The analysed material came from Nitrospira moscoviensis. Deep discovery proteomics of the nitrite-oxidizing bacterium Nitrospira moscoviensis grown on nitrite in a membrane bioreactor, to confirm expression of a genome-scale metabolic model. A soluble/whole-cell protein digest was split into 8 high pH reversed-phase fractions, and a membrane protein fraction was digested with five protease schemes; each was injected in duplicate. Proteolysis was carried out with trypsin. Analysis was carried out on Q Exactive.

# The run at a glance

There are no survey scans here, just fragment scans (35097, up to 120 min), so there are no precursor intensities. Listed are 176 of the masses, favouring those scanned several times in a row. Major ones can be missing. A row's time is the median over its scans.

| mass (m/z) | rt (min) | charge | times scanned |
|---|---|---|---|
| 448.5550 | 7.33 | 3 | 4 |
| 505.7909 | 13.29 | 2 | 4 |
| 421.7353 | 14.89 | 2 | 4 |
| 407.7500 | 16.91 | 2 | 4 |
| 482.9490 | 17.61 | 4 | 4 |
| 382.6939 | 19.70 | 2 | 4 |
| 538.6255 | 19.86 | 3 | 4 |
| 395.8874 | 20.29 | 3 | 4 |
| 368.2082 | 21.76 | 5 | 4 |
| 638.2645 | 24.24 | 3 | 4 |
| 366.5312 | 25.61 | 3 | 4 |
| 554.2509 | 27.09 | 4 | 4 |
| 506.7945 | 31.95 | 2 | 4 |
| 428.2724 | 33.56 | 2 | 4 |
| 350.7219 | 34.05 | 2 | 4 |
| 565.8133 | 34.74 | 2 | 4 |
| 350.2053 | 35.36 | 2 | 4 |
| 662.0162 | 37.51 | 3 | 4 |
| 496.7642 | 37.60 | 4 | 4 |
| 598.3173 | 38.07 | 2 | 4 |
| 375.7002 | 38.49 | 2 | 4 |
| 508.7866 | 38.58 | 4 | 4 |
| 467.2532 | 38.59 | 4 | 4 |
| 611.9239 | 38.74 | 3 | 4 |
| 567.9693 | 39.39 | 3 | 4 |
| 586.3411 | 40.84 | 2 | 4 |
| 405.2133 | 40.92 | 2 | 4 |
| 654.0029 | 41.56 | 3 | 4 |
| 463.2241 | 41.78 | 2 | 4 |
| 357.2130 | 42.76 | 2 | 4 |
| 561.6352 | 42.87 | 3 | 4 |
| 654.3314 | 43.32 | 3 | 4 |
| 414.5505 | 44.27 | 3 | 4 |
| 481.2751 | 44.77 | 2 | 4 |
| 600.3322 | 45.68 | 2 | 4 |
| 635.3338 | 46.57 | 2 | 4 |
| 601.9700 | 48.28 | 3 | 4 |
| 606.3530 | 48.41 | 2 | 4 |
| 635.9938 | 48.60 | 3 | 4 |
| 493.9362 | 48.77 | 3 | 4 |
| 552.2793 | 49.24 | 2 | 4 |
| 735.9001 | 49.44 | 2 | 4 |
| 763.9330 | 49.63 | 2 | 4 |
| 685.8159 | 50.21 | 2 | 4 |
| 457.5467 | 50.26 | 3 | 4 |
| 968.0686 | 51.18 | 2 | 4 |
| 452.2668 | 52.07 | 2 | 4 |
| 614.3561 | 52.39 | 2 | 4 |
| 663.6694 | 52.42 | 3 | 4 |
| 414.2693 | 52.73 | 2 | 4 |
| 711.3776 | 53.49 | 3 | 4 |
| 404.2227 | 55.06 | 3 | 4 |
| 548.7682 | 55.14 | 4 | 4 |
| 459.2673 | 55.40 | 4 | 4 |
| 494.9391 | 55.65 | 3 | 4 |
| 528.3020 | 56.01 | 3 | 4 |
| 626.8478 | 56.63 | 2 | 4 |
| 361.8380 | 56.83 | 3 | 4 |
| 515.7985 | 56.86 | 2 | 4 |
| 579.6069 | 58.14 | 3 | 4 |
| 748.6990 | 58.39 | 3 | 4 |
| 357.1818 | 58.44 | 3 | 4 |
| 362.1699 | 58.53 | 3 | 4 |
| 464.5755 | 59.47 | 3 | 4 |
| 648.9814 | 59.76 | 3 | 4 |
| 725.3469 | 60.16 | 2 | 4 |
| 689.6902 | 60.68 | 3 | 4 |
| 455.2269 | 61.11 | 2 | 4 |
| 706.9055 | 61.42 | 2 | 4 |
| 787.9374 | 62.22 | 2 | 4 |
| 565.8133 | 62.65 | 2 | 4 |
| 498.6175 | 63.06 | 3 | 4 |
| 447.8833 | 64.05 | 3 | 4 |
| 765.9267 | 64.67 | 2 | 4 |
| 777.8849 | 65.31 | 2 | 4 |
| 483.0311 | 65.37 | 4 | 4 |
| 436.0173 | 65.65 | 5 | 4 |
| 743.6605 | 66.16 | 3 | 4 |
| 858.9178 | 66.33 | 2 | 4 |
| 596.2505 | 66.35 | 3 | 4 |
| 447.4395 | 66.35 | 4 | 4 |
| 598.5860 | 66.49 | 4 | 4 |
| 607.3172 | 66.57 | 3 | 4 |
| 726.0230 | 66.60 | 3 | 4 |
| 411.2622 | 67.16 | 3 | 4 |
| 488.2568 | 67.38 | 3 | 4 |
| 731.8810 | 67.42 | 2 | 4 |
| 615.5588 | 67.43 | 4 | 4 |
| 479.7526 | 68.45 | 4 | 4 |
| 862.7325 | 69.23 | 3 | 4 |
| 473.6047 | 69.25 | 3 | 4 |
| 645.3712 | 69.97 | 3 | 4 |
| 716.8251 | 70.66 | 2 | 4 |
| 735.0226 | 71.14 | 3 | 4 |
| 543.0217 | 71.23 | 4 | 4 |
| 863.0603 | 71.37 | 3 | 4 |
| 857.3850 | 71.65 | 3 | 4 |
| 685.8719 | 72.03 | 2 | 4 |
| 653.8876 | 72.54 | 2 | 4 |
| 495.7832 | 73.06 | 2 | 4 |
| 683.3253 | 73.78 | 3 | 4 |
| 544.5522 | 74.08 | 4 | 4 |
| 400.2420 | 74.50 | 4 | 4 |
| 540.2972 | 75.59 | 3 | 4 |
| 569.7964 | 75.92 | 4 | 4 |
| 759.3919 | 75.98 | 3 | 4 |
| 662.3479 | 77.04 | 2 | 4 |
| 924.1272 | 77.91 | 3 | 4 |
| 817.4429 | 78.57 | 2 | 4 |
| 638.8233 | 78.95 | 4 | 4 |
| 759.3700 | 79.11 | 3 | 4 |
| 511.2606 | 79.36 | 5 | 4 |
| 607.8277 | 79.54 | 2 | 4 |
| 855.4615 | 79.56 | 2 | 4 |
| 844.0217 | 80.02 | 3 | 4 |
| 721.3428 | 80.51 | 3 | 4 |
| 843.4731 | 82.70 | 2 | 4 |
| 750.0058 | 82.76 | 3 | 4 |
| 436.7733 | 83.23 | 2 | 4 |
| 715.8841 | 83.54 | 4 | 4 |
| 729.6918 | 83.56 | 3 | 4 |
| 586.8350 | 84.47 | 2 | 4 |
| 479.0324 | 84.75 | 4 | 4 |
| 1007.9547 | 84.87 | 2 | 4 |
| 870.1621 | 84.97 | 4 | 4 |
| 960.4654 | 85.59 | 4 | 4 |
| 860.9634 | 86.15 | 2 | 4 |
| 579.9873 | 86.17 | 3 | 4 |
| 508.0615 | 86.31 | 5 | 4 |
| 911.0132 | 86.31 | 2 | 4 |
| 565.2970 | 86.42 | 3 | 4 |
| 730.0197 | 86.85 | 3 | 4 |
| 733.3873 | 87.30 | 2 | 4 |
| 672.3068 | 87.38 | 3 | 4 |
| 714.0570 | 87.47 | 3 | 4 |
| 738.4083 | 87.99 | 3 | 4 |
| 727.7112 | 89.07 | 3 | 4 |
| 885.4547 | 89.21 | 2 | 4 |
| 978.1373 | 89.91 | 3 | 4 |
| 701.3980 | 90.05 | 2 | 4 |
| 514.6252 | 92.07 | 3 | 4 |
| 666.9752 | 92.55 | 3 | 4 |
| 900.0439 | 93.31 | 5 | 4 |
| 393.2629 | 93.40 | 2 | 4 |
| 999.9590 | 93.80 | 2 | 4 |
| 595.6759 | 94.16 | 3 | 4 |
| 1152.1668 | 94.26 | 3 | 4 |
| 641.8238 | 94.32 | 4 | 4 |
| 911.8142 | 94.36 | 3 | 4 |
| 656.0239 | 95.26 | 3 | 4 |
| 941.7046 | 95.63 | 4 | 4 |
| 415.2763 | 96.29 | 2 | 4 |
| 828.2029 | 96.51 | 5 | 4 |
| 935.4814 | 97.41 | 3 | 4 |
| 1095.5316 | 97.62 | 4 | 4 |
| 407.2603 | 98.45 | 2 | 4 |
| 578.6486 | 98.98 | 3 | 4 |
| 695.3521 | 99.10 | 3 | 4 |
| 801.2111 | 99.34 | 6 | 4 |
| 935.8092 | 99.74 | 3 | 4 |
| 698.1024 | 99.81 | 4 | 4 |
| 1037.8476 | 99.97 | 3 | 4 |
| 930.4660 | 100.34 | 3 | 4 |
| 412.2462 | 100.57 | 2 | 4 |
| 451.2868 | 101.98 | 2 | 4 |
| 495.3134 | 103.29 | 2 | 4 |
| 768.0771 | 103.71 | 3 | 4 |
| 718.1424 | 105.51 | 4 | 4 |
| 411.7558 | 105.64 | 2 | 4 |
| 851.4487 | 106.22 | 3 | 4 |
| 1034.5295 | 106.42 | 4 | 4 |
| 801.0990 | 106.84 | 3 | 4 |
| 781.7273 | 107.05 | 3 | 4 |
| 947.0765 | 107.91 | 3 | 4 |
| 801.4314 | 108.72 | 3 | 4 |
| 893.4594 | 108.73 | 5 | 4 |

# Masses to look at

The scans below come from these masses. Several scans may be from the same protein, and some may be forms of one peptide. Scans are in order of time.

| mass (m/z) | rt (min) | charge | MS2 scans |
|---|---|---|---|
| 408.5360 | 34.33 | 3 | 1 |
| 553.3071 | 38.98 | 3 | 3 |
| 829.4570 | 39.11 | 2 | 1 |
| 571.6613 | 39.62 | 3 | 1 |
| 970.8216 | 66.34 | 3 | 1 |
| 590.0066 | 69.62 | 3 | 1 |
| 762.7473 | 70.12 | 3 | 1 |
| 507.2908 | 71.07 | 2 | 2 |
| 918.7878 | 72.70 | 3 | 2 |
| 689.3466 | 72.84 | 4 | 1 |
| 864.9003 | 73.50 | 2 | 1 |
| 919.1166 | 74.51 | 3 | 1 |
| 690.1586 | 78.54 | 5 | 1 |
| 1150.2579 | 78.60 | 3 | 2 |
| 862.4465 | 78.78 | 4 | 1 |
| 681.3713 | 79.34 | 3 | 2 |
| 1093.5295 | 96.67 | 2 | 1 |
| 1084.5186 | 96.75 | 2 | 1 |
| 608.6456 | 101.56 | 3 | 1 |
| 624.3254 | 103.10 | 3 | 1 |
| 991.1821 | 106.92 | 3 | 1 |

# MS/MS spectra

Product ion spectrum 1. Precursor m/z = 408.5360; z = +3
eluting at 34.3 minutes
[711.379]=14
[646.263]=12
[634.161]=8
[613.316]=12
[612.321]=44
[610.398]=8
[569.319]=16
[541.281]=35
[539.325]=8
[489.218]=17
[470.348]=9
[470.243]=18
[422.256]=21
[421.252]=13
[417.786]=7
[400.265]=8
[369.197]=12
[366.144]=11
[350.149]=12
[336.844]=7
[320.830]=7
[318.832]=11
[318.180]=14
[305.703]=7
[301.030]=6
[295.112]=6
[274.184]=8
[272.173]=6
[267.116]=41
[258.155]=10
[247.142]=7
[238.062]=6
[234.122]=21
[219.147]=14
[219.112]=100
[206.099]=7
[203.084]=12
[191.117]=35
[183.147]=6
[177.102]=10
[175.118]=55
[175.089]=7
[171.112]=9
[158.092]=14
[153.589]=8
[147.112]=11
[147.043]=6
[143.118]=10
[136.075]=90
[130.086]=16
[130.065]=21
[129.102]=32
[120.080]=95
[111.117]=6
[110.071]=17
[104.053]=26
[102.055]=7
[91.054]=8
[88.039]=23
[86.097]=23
Hits:
1. YMAFVAATGHR (confidence 99%)
From: Sulfatase-modifying factor enzyme-like domain-containing protein (NITMOv2_0136, A0A0K2G6H7)
Assignments: 175.118 is y1, 369.197 is y3, 470.243 is y4, 541.281 is y5, 612.321 is y6, 711.379 is y7, 295.112 is b2, 366.144 is b3, 158.092 is y1-NH3, 267.116 is a2, 143.118 is internal VA-CO, 171.112 is internal VA, 175.089 is internal MA-CO, 191.117 is internal AF-CO, 203.084 is internal MA, 219.112 is internal AF, 219.147 is internal FV-CO, 247.142 is internal FV, 318.180 is internal AFV, 350.149 is internal MAF, 104.053 is imm M, 110.071 is imm H, 120.080 is imm F, 136.075 is imm Y

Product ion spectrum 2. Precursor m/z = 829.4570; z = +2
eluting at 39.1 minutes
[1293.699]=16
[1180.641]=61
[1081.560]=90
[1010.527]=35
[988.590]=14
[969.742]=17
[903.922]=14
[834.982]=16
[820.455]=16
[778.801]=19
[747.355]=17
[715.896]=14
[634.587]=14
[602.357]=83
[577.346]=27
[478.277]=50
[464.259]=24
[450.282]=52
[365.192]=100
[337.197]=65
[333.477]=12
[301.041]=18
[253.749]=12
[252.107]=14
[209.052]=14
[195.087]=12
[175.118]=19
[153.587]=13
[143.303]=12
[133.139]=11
Hits:
1. IGGHLVAGHVDGVGTIR (confidence 90%)
From: Riboflavin synthase (ribE, A0A0K2GFF9)
Assignments: 175.118 is y1, 602.357 is y6, 1010.527 is y10, 1081.560 is y11, 1180.641 is y12, 715.896 is y14++, 365.192 is b4, 478.277 is b5, 577.346 is b6, 337.197 is a4, 450.282 is a5, 820.455 is precursor-H2O++, 195.087 is internal GH, 252.107 is internal GGH

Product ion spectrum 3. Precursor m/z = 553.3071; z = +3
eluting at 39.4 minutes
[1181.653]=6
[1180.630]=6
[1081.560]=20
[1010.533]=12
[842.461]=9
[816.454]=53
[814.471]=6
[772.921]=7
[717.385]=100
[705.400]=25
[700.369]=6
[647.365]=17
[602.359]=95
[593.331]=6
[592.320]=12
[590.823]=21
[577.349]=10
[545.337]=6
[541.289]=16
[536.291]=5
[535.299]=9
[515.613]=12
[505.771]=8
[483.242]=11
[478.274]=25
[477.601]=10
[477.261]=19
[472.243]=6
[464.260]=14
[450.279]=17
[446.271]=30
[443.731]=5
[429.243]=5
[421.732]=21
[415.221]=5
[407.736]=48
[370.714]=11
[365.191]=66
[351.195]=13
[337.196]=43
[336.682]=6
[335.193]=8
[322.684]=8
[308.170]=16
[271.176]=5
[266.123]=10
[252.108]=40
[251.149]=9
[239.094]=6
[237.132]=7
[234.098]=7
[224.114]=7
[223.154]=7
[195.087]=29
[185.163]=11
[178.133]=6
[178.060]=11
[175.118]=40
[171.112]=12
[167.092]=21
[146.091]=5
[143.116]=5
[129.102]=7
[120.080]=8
Same neutral mass as scan 2, in a different charge state and at about the same time. The peaks in common include that scan's b4, b5, b6, y1, y6, y10, y11 and y12.
Hits:
1. IGGHLVAGHVDGVGTIR (confidence 99%)
From: Riboflavin synthase (ribE, A0A0K2GFF9)
Assignments: 175.118 is y1, 446.271 is y4, 545.337 is y5, 602.359 is y6, 717.385 is y7, 816.454 is y8, 477.261 is y9++, 1010.533 is y10, 505.771 is y10++, 1081.560 is y11, 541.289 is y11++, 1180.630 is y12, 590.823 is y12++, 647.365 is y13++, 477.601 is y14+++, 772.921 is y16++, 515.613 is y16+++, 171.112 is b2, 365.191 is b4, 478.274 is b5, 577.349 is b6, 705.400 is b8, 842.461 is b9, 421.732 is b9++, 271.176 is y2-NH3, 429.243 is y4-NH3, 143.116 is a2, 337.196 is a4, 450.279 is a5, 167.092 is internal GH-CO, 195.087 is internal GH, 223.154 is internal HL-CO, 237.132 is internal HV, 251.149 is internal HL, 252.108 is internal GGH, 266.123 is internal AGH, 308.170 is internal GHL

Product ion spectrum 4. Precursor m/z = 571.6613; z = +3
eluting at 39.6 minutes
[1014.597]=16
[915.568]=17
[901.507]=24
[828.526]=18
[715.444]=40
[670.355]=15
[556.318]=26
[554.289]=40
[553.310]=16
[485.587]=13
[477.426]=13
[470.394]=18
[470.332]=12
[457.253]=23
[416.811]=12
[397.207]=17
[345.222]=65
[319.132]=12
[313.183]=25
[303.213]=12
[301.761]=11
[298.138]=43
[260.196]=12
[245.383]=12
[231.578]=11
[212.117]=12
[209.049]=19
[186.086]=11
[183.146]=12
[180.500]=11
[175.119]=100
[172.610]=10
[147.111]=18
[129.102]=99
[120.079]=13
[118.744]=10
Hits:
1. RAAASVNQSLGLLEKR (confidence 99%)
From: Fumarate hydratase class II (fumC, A0A0K2GC26)
Assignments: 175.119 is y1, 303.213 is y2, 715.444 is y6, 828.526 is y7, 915.568 is y8, 457.253 is b5, 556.318 is b6, 670.355 is b7

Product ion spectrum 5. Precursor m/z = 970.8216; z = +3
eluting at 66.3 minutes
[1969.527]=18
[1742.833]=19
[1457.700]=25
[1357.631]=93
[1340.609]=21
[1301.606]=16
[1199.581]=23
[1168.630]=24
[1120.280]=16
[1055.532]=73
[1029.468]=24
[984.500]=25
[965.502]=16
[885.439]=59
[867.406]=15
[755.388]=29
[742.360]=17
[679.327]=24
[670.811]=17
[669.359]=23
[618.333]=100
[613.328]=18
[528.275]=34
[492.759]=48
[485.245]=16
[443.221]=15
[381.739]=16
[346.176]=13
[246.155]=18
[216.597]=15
Hits:
1. RAQEALSEVALGGTAVGTGLNC[Carbamidomethyl]HPQFAR (confidence 90%)
From: Fumarate hydratase class II (fumC, A0A0K2GC26)
Assignments: 246.155 is y2, 618.333 is y5, 755.388 is y6, 1029.468 is y8, 1199.581 is y10, 1357.631 is y12, 679.327 is y12++, 1742.833 is y17, 485.245 is b4, 669.359 is b6, 885.439 is b8, 443.221 is b8++, 984.500 is b9, 492.759 is b9++, 1055.532 is b10, 528.275 is b10++, 1168.630 is b11, 613.328 is b12++, 1340.609 is y12-NH3, 670.811 is y12-NH3++

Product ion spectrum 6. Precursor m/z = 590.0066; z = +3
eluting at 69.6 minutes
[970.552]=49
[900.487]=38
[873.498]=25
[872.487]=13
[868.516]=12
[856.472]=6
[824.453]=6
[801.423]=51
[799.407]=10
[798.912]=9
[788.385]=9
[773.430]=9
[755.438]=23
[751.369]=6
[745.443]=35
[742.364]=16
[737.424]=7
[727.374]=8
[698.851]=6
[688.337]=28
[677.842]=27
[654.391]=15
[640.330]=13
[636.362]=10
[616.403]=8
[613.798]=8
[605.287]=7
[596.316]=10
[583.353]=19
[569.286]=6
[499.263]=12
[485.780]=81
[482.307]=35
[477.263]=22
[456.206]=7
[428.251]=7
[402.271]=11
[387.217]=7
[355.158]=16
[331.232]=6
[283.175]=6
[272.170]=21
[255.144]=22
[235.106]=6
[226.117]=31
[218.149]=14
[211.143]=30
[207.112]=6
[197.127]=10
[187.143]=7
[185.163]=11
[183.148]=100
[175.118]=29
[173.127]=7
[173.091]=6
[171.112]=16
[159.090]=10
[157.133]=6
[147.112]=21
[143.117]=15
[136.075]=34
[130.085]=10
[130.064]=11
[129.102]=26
Hits:
1. GYRPDVLVLTATPIPR (confidence 99%)
From: ATP-dependent DNA helicase RecG (recG, A0A0K2G9Y6)
Assignments: 175.118 is y1, 272.170 is y2, 482.307 is y4, 583.353 is y5, 654.391 is y6, 755.438 is y7, 868.516 is y8, 688.337 is b6, 801.423 is b7, 900.487 is b8, 255.144 is y2-NH3, 283.175 is y5-H2O++, 737.424 is y7-H2O, 773.430 is a7, 136.075 is imm Y

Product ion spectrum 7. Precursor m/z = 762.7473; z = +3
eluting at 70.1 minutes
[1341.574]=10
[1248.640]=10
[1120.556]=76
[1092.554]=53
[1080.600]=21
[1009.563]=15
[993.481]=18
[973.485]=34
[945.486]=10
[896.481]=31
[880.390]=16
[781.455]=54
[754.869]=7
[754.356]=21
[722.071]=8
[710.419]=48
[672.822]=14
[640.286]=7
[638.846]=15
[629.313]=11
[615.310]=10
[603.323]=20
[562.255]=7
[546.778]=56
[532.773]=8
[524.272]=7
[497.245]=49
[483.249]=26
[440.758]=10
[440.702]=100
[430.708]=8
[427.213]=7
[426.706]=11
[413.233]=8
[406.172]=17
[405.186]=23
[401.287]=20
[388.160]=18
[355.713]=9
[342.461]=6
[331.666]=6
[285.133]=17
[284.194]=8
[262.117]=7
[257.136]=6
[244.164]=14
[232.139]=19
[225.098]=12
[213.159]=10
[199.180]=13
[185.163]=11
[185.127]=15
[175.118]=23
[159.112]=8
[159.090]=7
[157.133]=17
Hits:
1. SRHQEGNAIVLAIDAPPDILR selected as M+1 (confidence 99%)
From: Riboflavin synthase (ribE, A0A0K2GFF9)
Assignments: 175.118 is y1, 401.287 is y3, 710.419 is y6, 355.713 is y6++, 781.455 is y7, 896.481 is y8, 1009.563 is y9, 1080.600 is y10, 405.186 is b7++, 880.390 is b8, 440.702 is b8++, 993.481 is b9, 497.245 is b9++, 1092.554 is b10, 546.778 is b10++, 603.323 is b11++, 638.846 is b12++, 157.133 is internal AI-CO, 185.127 is internal AI, 185.163 is internal IV-CO, 213.159 is internal IV, 284.194 is internal AIV

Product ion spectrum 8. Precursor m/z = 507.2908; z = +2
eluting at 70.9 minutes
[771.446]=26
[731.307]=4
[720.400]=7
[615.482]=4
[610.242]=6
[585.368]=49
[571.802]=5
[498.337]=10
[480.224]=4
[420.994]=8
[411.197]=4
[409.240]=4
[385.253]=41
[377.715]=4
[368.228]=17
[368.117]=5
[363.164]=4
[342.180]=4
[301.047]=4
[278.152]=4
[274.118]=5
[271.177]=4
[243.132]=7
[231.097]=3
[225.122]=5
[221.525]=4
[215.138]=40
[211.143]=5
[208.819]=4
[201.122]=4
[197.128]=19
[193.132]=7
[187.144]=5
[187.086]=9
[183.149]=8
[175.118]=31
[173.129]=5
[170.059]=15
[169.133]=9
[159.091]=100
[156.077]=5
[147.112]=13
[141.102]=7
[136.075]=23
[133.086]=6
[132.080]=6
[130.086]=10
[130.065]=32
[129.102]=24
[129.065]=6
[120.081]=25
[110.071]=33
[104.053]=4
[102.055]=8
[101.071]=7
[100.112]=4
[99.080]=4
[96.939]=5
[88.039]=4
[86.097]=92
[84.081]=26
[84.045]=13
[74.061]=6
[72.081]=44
Hits:
1. ELWSIPIR (confidence 99%)
From: ATP-dependent DNA helicase RecG (recG, A0A0K2G9Y6)
Assignments: 175.118 is y1, 385.253 is y3, 498.337 is y4, 585.368 is y5, 771.446 is y6, 243.132 is b2, 271.177 is y2-NH3, 368.228 is y3-NH3, 377.715 is y6-NH3++, 225.122 is b2-H2O, 411.197 is b3-H2O, 102.055 is a1, 215.138 is a2, 173.129 is internal SI-CO, 183.149 is internal IP-CO, 201.122 is internal SI, 211.143 is internal IP, 274.118 is internal WS, 84.045 is imm E-H2O, 86.097 is imm L/I, 159.091 is imm W

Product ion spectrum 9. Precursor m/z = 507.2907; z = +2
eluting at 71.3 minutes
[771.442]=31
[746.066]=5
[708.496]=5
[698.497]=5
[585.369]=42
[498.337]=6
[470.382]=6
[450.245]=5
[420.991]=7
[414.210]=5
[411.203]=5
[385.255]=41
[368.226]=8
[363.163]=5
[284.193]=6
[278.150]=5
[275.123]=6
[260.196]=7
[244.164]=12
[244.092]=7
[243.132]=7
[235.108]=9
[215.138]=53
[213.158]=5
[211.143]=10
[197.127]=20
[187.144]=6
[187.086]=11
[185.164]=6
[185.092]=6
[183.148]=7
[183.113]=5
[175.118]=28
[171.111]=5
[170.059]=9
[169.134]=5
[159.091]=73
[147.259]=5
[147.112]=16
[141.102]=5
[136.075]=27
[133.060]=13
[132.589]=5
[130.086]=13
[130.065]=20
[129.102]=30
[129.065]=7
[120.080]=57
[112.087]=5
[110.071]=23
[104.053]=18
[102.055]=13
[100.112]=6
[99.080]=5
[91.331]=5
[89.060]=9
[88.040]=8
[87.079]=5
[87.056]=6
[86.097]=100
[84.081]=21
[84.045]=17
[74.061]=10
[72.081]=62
The same precursor as scan 8 and at about the same time. Shared peaks include that scan's b2, y1, y3, y4, y5 and y6.
Hits:
1. ELWSIPIR (confidence 99%)
From: ATP-dependent DNA helicase RecG (recG, A0A0K2G9Y6)
Assignments: 175.118 is y1, 385.255 is y3, 498.337 is y4, 585.369 is y5, 771.442 is y6, 243.132 is b2, 368.226 is y3-NH3, 411.203 is b3-H2O, 102.055 is a1, 215.138 is a2, 183.148 is internal IP-CO, 211.143 is internal IP, 84.045 is imm E-H2O, 86.097 is imm L/I, 112.087 is imm R-NH3, 159.091 is imm W

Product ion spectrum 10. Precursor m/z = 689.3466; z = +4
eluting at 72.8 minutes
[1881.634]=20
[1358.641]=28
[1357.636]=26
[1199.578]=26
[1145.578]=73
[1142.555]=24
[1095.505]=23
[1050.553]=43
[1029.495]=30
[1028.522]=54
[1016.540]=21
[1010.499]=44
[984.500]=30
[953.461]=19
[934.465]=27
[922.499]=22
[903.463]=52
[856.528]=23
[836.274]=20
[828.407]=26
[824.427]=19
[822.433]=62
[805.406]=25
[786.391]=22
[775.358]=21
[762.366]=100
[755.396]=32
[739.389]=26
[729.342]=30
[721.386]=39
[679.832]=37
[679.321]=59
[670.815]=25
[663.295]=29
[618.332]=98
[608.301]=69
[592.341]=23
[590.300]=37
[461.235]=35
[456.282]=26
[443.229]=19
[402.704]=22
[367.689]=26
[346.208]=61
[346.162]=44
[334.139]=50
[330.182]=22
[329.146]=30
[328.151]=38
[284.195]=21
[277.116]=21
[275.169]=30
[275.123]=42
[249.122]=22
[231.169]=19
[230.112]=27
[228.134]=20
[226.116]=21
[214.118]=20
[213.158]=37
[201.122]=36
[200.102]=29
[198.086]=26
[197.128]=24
Against scan 5, this peptide measures about 156.09 Da lighter. Shared peaks include that scan's y5, y6, y10, y12 and y12++. Moved by the same mass: that scan's b8 to 729.342 (b7 here), b9 to 828.407 (b8 here).
Hits:
1. AQEALSEVALGGTAVGTGLNC[Carbamidomethyl]HPQFAR (confidence 90%)
From: Fumarate hydratase class II (fumC, A0A0K2GC26)
Assignments: 618.332 is y5, 755.396 is y6, 1142.555 is y9, 1199.578 is y10, 1357.636 is y12, 679.321 is y12++, 200.102 is b2, 329.146 is b3, 729.342 is b7, 828.407 is b8, 670.815 is y12-NH3++, 1358.641 is y12 M+1

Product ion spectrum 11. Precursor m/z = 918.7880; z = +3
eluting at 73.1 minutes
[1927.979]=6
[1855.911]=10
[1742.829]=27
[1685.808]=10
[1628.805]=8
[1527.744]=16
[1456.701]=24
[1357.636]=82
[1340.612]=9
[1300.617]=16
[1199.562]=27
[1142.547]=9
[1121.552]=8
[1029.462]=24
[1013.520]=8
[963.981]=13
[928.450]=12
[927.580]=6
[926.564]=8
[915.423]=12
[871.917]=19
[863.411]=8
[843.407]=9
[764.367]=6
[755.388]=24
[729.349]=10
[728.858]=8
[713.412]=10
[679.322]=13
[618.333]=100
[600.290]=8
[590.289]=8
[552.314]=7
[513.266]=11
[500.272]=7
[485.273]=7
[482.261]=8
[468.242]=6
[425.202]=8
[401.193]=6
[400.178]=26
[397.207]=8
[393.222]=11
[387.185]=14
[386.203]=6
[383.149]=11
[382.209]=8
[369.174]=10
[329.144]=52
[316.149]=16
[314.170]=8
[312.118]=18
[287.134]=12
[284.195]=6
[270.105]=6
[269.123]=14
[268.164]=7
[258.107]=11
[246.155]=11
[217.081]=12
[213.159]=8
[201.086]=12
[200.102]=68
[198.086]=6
Same neutral mass as scan 10, at another charge and at about the same time. The peaks in common include scan 10's b2, b3, y5, y6, y9, y10, y12 and y12++.
Hits:
1. AQEALSEVALGGTAVGTGLNC[Carbamidomethyl]HPQFAR (confidence 99%)
From: Fumarate hydratase class II (fumC, A0A0K2GC26)
Assignments: 246.155 is y2, 393.222 is y3, 618.333 is y5, 755.388 is y6, 915.423 is y7, 1029.462 is y8, 1142.547 is y9, 1199.562 is y10, 1300.617 is y11, 1357.636 is y12, 679.322 is y12++, 1456.701 is y13, 728.858 is y13++, 1527.744 is y14, 764.367 is y14++, 1628.805 is y15, 1685.808 is y16, 843.407 is y16++, 1742.829 is y17, 871.917 is y17++, 1855.911 is y18, 928.450 is y18++, 963.981 is y19++, 1013.520 is y20++, 1121.552 is y22++, 200.102 is b2, 329.144 is b3, 400.178 is b4, 513.266 is b5, 600.290 is b6, 1340.612 is y12-NH3, 863.411 is y17-NH3++, 312.118 is b3-NH3, 383.149 is b4-NH3, 201.086 is internal EA, 217.081 is internal SE, 258.107 is internal QE, 284.195 is internal VAL, 287.134 is internal GGTA, 314.170 is internal EAL, 316.149 is internal SEV, 386.203 is internal TGLN, 387.185 is internal SEVA

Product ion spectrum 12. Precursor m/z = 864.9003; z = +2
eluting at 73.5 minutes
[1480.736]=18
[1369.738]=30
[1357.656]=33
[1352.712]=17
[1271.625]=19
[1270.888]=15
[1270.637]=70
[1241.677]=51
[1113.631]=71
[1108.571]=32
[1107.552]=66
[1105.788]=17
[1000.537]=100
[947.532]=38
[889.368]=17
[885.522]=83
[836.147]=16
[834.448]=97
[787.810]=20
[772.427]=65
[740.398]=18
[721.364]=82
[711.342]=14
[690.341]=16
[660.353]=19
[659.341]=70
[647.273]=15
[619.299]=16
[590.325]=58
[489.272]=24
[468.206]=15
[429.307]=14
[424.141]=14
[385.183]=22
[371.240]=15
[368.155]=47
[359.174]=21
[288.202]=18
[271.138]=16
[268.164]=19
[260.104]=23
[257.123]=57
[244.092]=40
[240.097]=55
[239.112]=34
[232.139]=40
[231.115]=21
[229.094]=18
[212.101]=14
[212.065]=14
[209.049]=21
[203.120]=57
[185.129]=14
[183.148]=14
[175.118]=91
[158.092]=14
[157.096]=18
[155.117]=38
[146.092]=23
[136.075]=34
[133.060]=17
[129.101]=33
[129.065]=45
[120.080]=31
Hits:
1. GADQSYC[Carbamidomethyl]LLMTSGIGR (confidence 99%)
From: ATP-dependent DNA helicase RecG (recG, A0A0K2G9Y6)
Assignments: 175.118 is y1, 232.139 is y2, 489.272 is y5, 590.325 is y6, 721.364 is y7, 834.448 is y8, 947.532 is y9, 1107.552 is y10, 1357.656 is y12, 129.065 is b2, 244.092 is b3, 158.092 is y1-NH3, 136.075 is imm Y
Further peaks fit a co-eluting peptide: VMQQQIDLLNQELR (2+), giving 231.115 is b2, 288.202 is y2, 359.174 is b3, 659.341 is y5, 772.427 is y6, 1000.537 is y8, 1241.677 is y10, 1369.738 is y11

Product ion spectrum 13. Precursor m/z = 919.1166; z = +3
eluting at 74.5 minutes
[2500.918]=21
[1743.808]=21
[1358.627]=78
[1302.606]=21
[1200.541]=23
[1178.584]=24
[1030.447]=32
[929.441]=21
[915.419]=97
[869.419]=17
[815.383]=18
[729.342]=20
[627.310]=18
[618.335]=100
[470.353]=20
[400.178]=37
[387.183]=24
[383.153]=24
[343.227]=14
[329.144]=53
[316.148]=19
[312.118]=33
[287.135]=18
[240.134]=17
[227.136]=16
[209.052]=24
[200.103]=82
Against scan 10, the neutral mass is about 0.97 Da heavier. Recurring here: that scan's b2, b3, b7 and y5. Moved by the same mass: that scan's y10 to 1200.541, y12 to 1358.627.
Hits:
1. AQEALSEVALGGTAVGTGLN[Deamidated]C[Carbamidomethyl]HPQFAR (confidence 90%)
From: Fumarate hydratase class II (fumC, A0A0K2GC26)
Assignments: 618.335 is y5, 915.419 is y7, 1030.447 is y8, 1200.541 is y10, 1358.627 is y12, 815.383 is y15++, 1743.808 is y17, 1178.584 is y23++, 200.103 is b2, 329.144 is b3, 400.178 is b4, 729.342 is b7, 312.118 is b3-NH3, 383.153 is b4-NH3, 287.135 is internal GGTA, 316.148 is internal SEV, 387.183 is internal SEVA

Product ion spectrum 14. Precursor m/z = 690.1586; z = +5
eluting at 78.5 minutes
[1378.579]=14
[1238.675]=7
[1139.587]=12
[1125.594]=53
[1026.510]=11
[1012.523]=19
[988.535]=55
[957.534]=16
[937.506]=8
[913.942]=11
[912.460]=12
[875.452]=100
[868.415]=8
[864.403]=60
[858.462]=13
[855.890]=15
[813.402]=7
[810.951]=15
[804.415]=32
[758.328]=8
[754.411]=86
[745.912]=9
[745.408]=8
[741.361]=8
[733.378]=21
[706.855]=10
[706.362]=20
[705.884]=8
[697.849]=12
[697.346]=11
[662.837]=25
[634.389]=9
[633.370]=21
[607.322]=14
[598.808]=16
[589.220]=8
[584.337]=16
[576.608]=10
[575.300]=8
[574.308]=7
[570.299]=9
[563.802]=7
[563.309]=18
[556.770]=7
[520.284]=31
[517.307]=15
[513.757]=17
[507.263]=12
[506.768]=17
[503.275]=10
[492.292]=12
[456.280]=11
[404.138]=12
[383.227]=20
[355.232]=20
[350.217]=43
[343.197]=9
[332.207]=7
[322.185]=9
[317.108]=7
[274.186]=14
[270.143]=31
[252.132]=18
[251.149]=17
Hits:
1. LVHPNDHVNLGQSSNDVIPTAIHIAASETIQR (confidence 99%)
From: Fumarate hydratase class II (fumC, A0A0K2GC26)
Assignments: 517.307 is y4, 733.378 is y6, 804.415 is y7, 875.452 is y8, 988.535 is y9, 1125.594 is y10, 1238.675 is y11, 705.884 is y13++, 754.411 is y14++, 503.275 is y14+++, 810.951 is y15++, 350.217 is b3, 813.402 is b7, 912.460 is b8, 1026.510 is b9, 513.757 is b9++, 1139.587 is b10, 570.299 is b10++, 598.808 is b11++, 662.837 is b12++, 864.403 is b16++, 576.608 is b16+++, 913.942 is b17++, 745.408 is y14-H2O++, 332.207 is b3-H2O, 697.346 is b13-H2O++, 741.361 is b14-NH3++, 855.890 is b16-NH3++, 251.149 is internal IH, 252.132 is internal PTA-H2O, 270.143 is internal PTA, 317.108 is internal SND, 322.185 is internal AIH, 343.197 is internal TIQ, 383.227 is internal IPTA, 404.138 is internal SSND, 520.284 is internal PTAIH, 633.370 is internal PTAIHI, 697.849 is b13-H2O++ M+1, 745.912 is y14-H2O++ M+1

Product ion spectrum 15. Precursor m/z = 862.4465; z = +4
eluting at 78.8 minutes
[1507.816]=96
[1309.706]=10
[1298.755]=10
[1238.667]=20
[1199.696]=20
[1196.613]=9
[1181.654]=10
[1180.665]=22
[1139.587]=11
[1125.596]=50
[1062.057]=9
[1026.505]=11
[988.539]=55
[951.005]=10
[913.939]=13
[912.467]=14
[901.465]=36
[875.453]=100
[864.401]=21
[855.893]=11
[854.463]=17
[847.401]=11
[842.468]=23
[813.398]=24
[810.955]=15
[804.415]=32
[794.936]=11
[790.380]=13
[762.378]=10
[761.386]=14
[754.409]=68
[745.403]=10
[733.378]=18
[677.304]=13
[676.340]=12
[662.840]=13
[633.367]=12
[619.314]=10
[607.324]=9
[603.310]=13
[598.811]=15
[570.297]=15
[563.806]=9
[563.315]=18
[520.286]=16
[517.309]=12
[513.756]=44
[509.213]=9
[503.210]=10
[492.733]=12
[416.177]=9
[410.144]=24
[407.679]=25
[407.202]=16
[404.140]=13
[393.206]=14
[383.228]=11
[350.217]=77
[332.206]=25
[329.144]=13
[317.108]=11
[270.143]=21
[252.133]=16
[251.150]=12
Same neutral mass as scan 14, in a different charge state and at about the same time. Shared peaks include scan 14's y6, y7, y8, y9, y10, y11, y14++ and y15++.
Hits:
1. LVHPNDHVNLGQSSNDVIPTAIHIAASETIQR (confidence 99%)
From: Fumarate hydratase class II (fumC, A0A0K2GC26)
Assignments: 517.309 is y4, 733.378 is y6, 804.415 is y7, 875.453 is y8, 988.539 is y9, 1125.596 is y10, 1238.667 is y11, 1309.706 is y12, 1507.816 is y14, 754.409 is y14++, 810.955 is y15++, 1062.057 is y20++, 350.217 is b3, 676.340 is b6, 813.398 is b7, 407.202 is b7++, 912.467 is b8, 1026.505 is b9, 513.756 is b9++, 1139.587 is b10, 570.297 is b10++, 1196.613 is b11, 598.811 is b11++, 662.840 is b12++, 864.401 is b16++, 913.939 is b17++, 745.403 is y14-H2O++, 332.206 is b3-H2O, 855.893 is b16-NH3++, 251.150 is internal IH, 252.133 is internal PTA-H2O, 270.143 is internal PTA, 317.108 is internal SND, 329.144 is internal NDV, 383.228 is internal IPTA, 404.140 is internal SSND, 416.177 is internal SNDV, 520.286 is internal PTAIH, 633.367 is internal PTAIHI

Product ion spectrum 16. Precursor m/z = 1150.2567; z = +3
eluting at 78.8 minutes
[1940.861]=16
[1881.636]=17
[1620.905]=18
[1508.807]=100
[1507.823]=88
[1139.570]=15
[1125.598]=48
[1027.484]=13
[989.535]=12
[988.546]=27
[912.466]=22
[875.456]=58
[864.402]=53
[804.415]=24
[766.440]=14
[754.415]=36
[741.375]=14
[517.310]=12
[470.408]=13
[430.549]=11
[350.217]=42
Hits:
1. LVHPNDHVNLGQSSNDVIPTAIHIAASETIQR selected as M+2 (confidence 70%)
2. LVHPNDHVN[Deamidated]LGQSSNDVIPTAIHIAASETIQR selected as M+1 (confidence 15%)
From: Fumarate hydratase class II (fumC, A0A0K2GC26)
Assignments, taking the likeliest candidate: 517.310 is y4, 804.415 is y7, 875.456 is y8, 988.546 is y9, 1125.598 is y10, 1507.823 is y14, 754.415 is y14++, 1620.905 is y15, 350.217 is b3, 912.466 is b8, 864.402 is b16++

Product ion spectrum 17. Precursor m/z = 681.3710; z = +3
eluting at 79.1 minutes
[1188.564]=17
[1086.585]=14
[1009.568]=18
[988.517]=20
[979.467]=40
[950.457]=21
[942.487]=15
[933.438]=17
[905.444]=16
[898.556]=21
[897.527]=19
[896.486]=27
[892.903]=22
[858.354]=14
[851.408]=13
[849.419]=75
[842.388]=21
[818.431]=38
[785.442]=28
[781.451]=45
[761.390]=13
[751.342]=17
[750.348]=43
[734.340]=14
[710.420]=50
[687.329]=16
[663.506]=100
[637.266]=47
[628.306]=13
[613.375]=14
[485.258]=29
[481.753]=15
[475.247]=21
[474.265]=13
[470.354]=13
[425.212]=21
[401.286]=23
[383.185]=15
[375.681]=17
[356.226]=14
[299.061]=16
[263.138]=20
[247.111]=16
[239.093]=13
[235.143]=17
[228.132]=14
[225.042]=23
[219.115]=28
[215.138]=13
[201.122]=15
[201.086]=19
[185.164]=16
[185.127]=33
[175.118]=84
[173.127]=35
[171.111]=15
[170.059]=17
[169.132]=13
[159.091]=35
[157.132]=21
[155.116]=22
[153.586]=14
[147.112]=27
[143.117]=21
Hits:
1. HQEGNAIVLAIDAPPDILR (confidence 99%)
From: Riboflavin synthase (ribE, A0A0K2GFF9)
Assignments: 175.118 is y1, 401.286 is y3, 613.375 is y5, 710.420 is y6, 781.451 is y7, 896.486 is y8, 1009.568 is y9, 637.266 is b6, 750.348 is b7, 375.681 is b7++, 849.419 is b8, 425.212 is b8++, 481.753 is b9++

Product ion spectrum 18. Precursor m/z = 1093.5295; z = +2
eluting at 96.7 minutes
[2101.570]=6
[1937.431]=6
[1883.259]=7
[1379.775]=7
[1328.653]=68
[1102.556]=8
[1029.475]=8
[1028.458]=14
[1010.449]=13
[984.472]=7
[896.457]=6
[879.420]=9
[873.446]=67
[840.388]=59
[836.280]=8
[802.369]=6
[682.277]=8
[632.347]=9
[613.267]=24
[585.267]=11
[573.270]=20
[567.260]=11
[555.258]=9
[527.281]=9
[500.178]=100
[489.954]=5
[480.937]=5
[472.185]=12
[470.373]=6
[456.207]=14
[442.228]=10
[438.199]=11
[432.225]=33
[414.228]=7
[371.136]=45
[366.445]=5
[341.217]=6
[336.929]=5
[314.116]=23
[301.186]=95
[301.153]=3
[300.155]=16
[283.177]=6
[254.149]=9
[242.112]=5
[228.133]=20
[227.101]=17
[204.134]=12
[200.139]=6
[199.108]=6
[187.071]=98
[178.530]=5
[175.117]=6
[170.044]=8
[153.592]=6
Hits:
1. C[Carbamidomethyl]GLGEINLPETQPGSSIMPGK selected as M+1 (confidence 85%)
From: Fumarate hydratase class II (fumC, A0A0K2GC26)
Assignments: 204.134 is y2, 301.186 is y3, 432.225 is y4, 632.347 is y6, 873.446 is y9, 1102.556 is y11, 1328.653 is y13, 283.177 is y3-H2O, 984.472 is y10-NH3, 840.388 is b8-NH3, 228.133 is internal GLG, 242.112 is internal PGS, 300.155 is internal LGE, 341.217 is internal INL, 442.228 is internal PGSSI, 456.207 is internal PETQ, 573.270 is internal PGSSIM

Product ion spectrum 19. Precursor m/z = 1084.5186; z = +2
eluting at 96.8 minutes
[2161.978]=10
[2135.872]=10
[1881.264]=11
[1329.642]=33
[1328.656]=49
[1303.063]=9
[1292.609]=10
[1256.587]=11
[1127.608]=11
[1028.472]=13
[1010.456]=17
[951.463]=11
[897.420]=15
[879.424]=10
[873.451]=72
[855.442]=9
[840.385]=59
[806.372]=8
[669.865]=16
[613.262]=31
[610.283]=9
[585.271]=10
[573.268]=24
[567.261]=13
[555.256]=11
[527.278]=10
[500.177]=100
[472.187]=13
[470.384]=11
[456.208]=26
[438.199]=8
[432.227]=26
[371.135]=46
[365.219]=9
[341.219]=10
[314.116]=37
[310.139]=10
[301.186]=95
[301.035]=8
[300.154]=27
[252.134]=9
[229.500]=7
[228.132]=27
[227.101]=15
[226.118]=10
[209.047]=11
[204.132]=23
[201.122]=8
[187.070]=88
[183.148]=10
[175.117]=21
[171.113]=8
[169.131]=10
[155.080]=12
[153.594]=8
Hits:
1. C[Pyro-carbamidomethyl]GLGEINLPETQPGSSIMPGK (confidence 40%)
From: Fumarate hydratase class II (fumC, A0A0K2GC26), if the peptide is right
Assignments: 204.132 is y2, 301.186 is y3, 432.227 is y4, 873.451 is y9, 1328.656 is y13, 314.116 is b3, 371.135 is b4, 500.177 is b5, 613.262 is b6, 840.385 is b8, 855.442 is y9-H2O, 472.187 is a5, 585.271 is a6, 155.080 is internal PG, 171.113 is internal GL, 187.070 is internal GE, 201.122 is internal SI, 226.118 is internal QP, 227.101 is internal PE, 228.132 is internal IN, 300.154 is internal LGE, 341.219 is internal INL, 456.208 is internal PETQ, 573.268 is internal PGSSIM, 610.283 is internal PETQPG

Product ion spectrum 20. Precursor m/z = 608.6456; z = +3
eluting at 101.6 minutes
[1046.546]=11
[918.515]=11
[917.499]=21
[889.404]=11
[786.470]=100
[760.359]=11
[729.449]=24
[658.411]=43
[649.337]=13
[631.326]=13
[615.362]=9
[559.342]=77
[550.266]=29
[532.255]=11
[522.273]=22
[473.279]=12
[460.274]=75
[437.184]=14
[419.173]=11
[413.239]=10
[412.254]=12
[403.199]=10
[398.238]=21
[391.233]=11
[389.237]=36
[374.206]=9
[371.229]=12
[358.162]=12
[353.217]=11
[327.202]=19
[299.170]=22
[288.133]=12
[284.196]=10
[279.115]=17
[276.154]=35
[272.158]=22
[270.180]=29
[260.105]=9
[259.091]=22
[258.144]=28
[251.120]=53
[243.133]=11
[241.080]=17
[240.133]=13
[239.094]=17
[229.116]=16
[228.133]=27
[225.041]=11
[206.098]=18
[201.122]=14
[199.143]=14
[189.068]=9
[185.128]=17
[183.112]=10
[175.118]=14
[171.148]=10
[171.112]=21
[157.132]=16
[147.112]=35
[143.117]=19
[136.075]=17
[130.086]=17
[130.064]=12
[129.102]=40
Hits:
1. MFTGIVEEMGAVVALEK (confidence 99%)
From: Riboflavin synthase (ribE, A0A0K2GFF9)
Assignments: 147.112 is y1, 276.154 is y2, 389.237 is y3, 460.274 is y4, 559.342 is y5, 658.411 is y6, 729.449 is y7, 786.470 is y8, 917.499 is y9, 1046.546 is y10, 279.115 is b2, 437.184 is b4, 550.266 is b5, 649.337 is b6, 129.102 is y1-H2O, 130.086 is y1-NH3, 258.144 is y2-H2O, 371.229 is y3-H2O, 419.173 is b4-H2O, 532.255 is b5-H2O, 631.326 is b6-H2O, 760.359 is b7-H2O, 889.404 is b8-H2O, 251.120 is a2, 522.273 is a5, 143.117 is internal GI-CO, 157.132 is internal AL-CO, 171.112 is internal GI, 171.148 is internal VV-CO, 185.128 is internal AL, 189.068 is internal MG, 199.143 is internal VV, 201.122 is internal VE-CO, 228.133 is internal GAV, 229.116 is internal VE, 241.080 is internal EE-H2O, 243.133 is internal LE, 259.091 is internal EE, 260.105 is internal MGA, 270.180 is internal GIV, 272.158 is internal TGI, 284.196 is internal VAL, 327.202 is internal GAVV, 358.162 is internal VEE, 413.239 is internal VALE

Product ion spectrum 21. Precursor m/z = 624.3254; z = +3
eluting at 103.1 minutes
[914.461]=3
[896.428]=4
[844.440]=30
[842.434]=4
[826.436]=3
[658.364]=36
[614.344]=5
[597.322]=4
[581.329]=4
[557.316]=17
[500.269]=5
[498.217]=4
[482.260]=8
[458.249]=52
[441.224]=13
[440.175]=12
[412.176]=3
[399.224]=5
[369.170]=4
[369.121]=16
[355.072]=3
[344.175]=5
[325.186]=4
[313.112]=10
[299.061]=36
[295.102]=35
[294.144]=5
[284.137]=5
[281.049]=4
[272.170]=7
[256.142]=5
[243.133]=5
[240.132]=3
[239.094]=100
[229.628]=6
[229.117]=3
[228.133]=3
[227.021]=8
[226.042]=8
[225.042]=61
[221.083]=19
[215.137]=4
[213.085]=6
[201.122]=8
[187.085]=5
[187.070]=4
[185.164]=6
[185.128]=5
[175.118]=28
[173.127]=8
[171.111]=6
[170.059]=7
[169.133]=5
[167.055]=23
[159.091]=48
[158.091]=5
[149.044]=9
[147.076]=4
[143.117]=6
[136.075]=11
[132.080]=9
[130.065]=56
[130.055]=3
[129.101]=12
Hits:
1. VGIETVEDALWTVPWR (confidence 99%)
From: ATP-dependent DNA helicase RecG (recG, A0A0K2G9Y6)
Assignments: 175.118 is y1, 458.249 is y3, 229.628 is y3++, 557.316 is y4, 658.364 is y5, 844.440 is y6, 399.224 is b4, 500.269 is b5, 158.091 is y1-NH3, 441.224 is y3-NH3, 826.436 is y6-H2O, 482.260 is b5-H2O, 581.329 is b6-H2O, 896.428 is b9-H2O, 129.101 is a2, 159.091 is imm W

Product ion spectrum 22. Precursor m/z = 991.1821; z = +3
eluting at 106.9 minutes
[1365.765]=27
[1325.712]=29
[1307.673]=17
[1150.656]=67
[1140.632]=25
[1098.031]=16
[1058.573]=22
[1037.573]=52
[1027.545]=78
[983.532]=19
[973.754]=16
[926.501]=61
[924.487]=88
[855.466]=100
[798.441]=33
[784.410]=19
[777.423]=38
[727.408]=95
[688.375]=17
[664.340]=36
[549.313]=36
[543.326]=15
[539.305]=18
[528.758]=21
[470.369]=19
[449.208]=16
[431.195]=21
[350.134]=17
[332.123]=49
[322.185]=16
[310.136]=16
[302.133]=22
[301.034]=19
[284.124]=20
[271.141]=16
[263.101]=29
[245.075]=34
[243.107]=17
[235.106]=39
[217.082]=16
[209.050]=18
Hits:
1. DFSVDVSPETLAVTALGQLTAGAPVNLER selected as M+1 (confidence 90%)
From: Riboflavin synthase (ribE, A0A0K2GFF9)
Assignments: 727.408 is y6, 798.441 is y7, 855.466 is y8, 926.501 is y9, 1027.545 is y10, 1140.632 is y11, 1325.712 is y13, 263.101 is b2, 350.134 is b3, 449.208 is b4, 332.123 is b3-H2O, 431.195 is b4-H2O, 235.106 is a2, 284.124 is internal SVD-H2O, 302.133 is internal SVD

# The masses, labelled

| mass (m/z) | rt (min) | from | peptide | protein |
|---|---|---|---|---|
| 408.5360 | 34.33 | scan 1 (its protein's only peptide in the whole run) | YMAFVAATGHR | Sulfatase-modifying factor enzyme-like domain-containing protein (A0A0K2G6H7) (rests on one peptide) |
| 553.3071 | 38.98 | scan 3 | IGGHLVAGHVDGVGTIR | ribE |
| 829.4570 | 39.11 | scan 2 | IGGHLVAGHVDGVGTIR | ribE |
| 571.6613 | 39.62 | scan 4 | RAAASVNQSLGLLEKR | fumC |
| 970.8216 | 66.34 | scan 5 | RAQEALSEVALGGTAVGTGLNC[Carbamidomethyl]HPQFAR | fumC |
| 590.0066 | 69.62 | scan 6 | GYRPDVLVLTATPIPR | recG |
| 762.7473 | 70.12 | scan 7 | SRHQEGNAIVLAIDAPPDILR selected as M+1 | ribE |
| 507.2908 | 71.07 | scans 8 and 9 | ELWSIPIR | recG |
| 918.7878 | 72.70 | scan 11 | AQEALSEVALGGTAVGTGLNC[Carbamidomethyl]HPQFAR | fumC |
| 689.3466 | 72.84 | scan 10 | AQEALSEVALGGTAVGTGLNC[Carbamidomethyl]HPQFAR | fumC |
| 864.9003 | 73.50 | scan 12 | GADQSYC[Carbamidomethyl]LLMTSGIGR | recG |
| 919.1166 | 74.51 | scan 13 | AQEALSEVALGGTAVGTGLN[Deamidated]C[Carbamidomethyl]HPQFAR | fumC |
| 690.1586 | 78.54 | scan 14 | LVHPNDHVNLGQSSNDVIPTAIHIAASETIQR | fumC |
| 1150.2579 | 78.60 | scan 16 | LVHPNDHVNLGQSSNDVIPTAIHIAASETIQR selected as M+2 (uncertain) | fumC |
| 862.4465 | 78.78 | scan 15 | LVHPNDHVNLGQSSNDVIPTAIHIAASETIQR | fumC |
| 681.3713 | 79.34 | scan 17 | HQEGNAIVLAIDAPPDILR | ribE |
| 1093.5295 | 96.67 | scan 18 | C[Carbamidomethyl]GLGEINLPETQPGSSIMPGK selected as M+1 | fumC |
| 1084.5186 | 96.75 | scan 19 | C[Pyro-carbamidomethyl]GLGEINLPETQPGSSIMPGK (only a guess) | fumC, if the peptide is right |
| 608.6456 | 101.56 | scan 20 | MFTGIVEEMGAVVALEK | ribE |
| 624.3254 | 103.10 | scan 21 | VGIETVEDALWTVPWR | recG |
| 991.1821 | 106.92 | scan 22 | DFSVDVSPETLAVTALGQLTAGAPVNLER selected as M+1 | ribE |

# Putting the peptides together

- Scans 2, 3, 7, 17, 20 and 22: 5 peptides of Riboflavin synthase (ribE, A0A0K2GFF9). These scans cover residues 1-17, 57-85 and 93-130 of its 217 residues.
- Scans 4, 5, 10, 11, 13, 14, 15, 16 and 18: 5 peptides of Fumarate hydratase class II (fumC, A0A0K2GC26). These scans cover residues 68-83, 141-172, 231-258 and 318-338 of its 485 residues. Scan 19 may belong here too.
- Scans 6, 8, 9, 12 and 21: 4 peptides of ATP-dependent DNA helicase RecG (recG, A0A0K2G9Y6). These scans cover residues 122-129, 145-160, 539-554 and 709-724 of its 832 residues.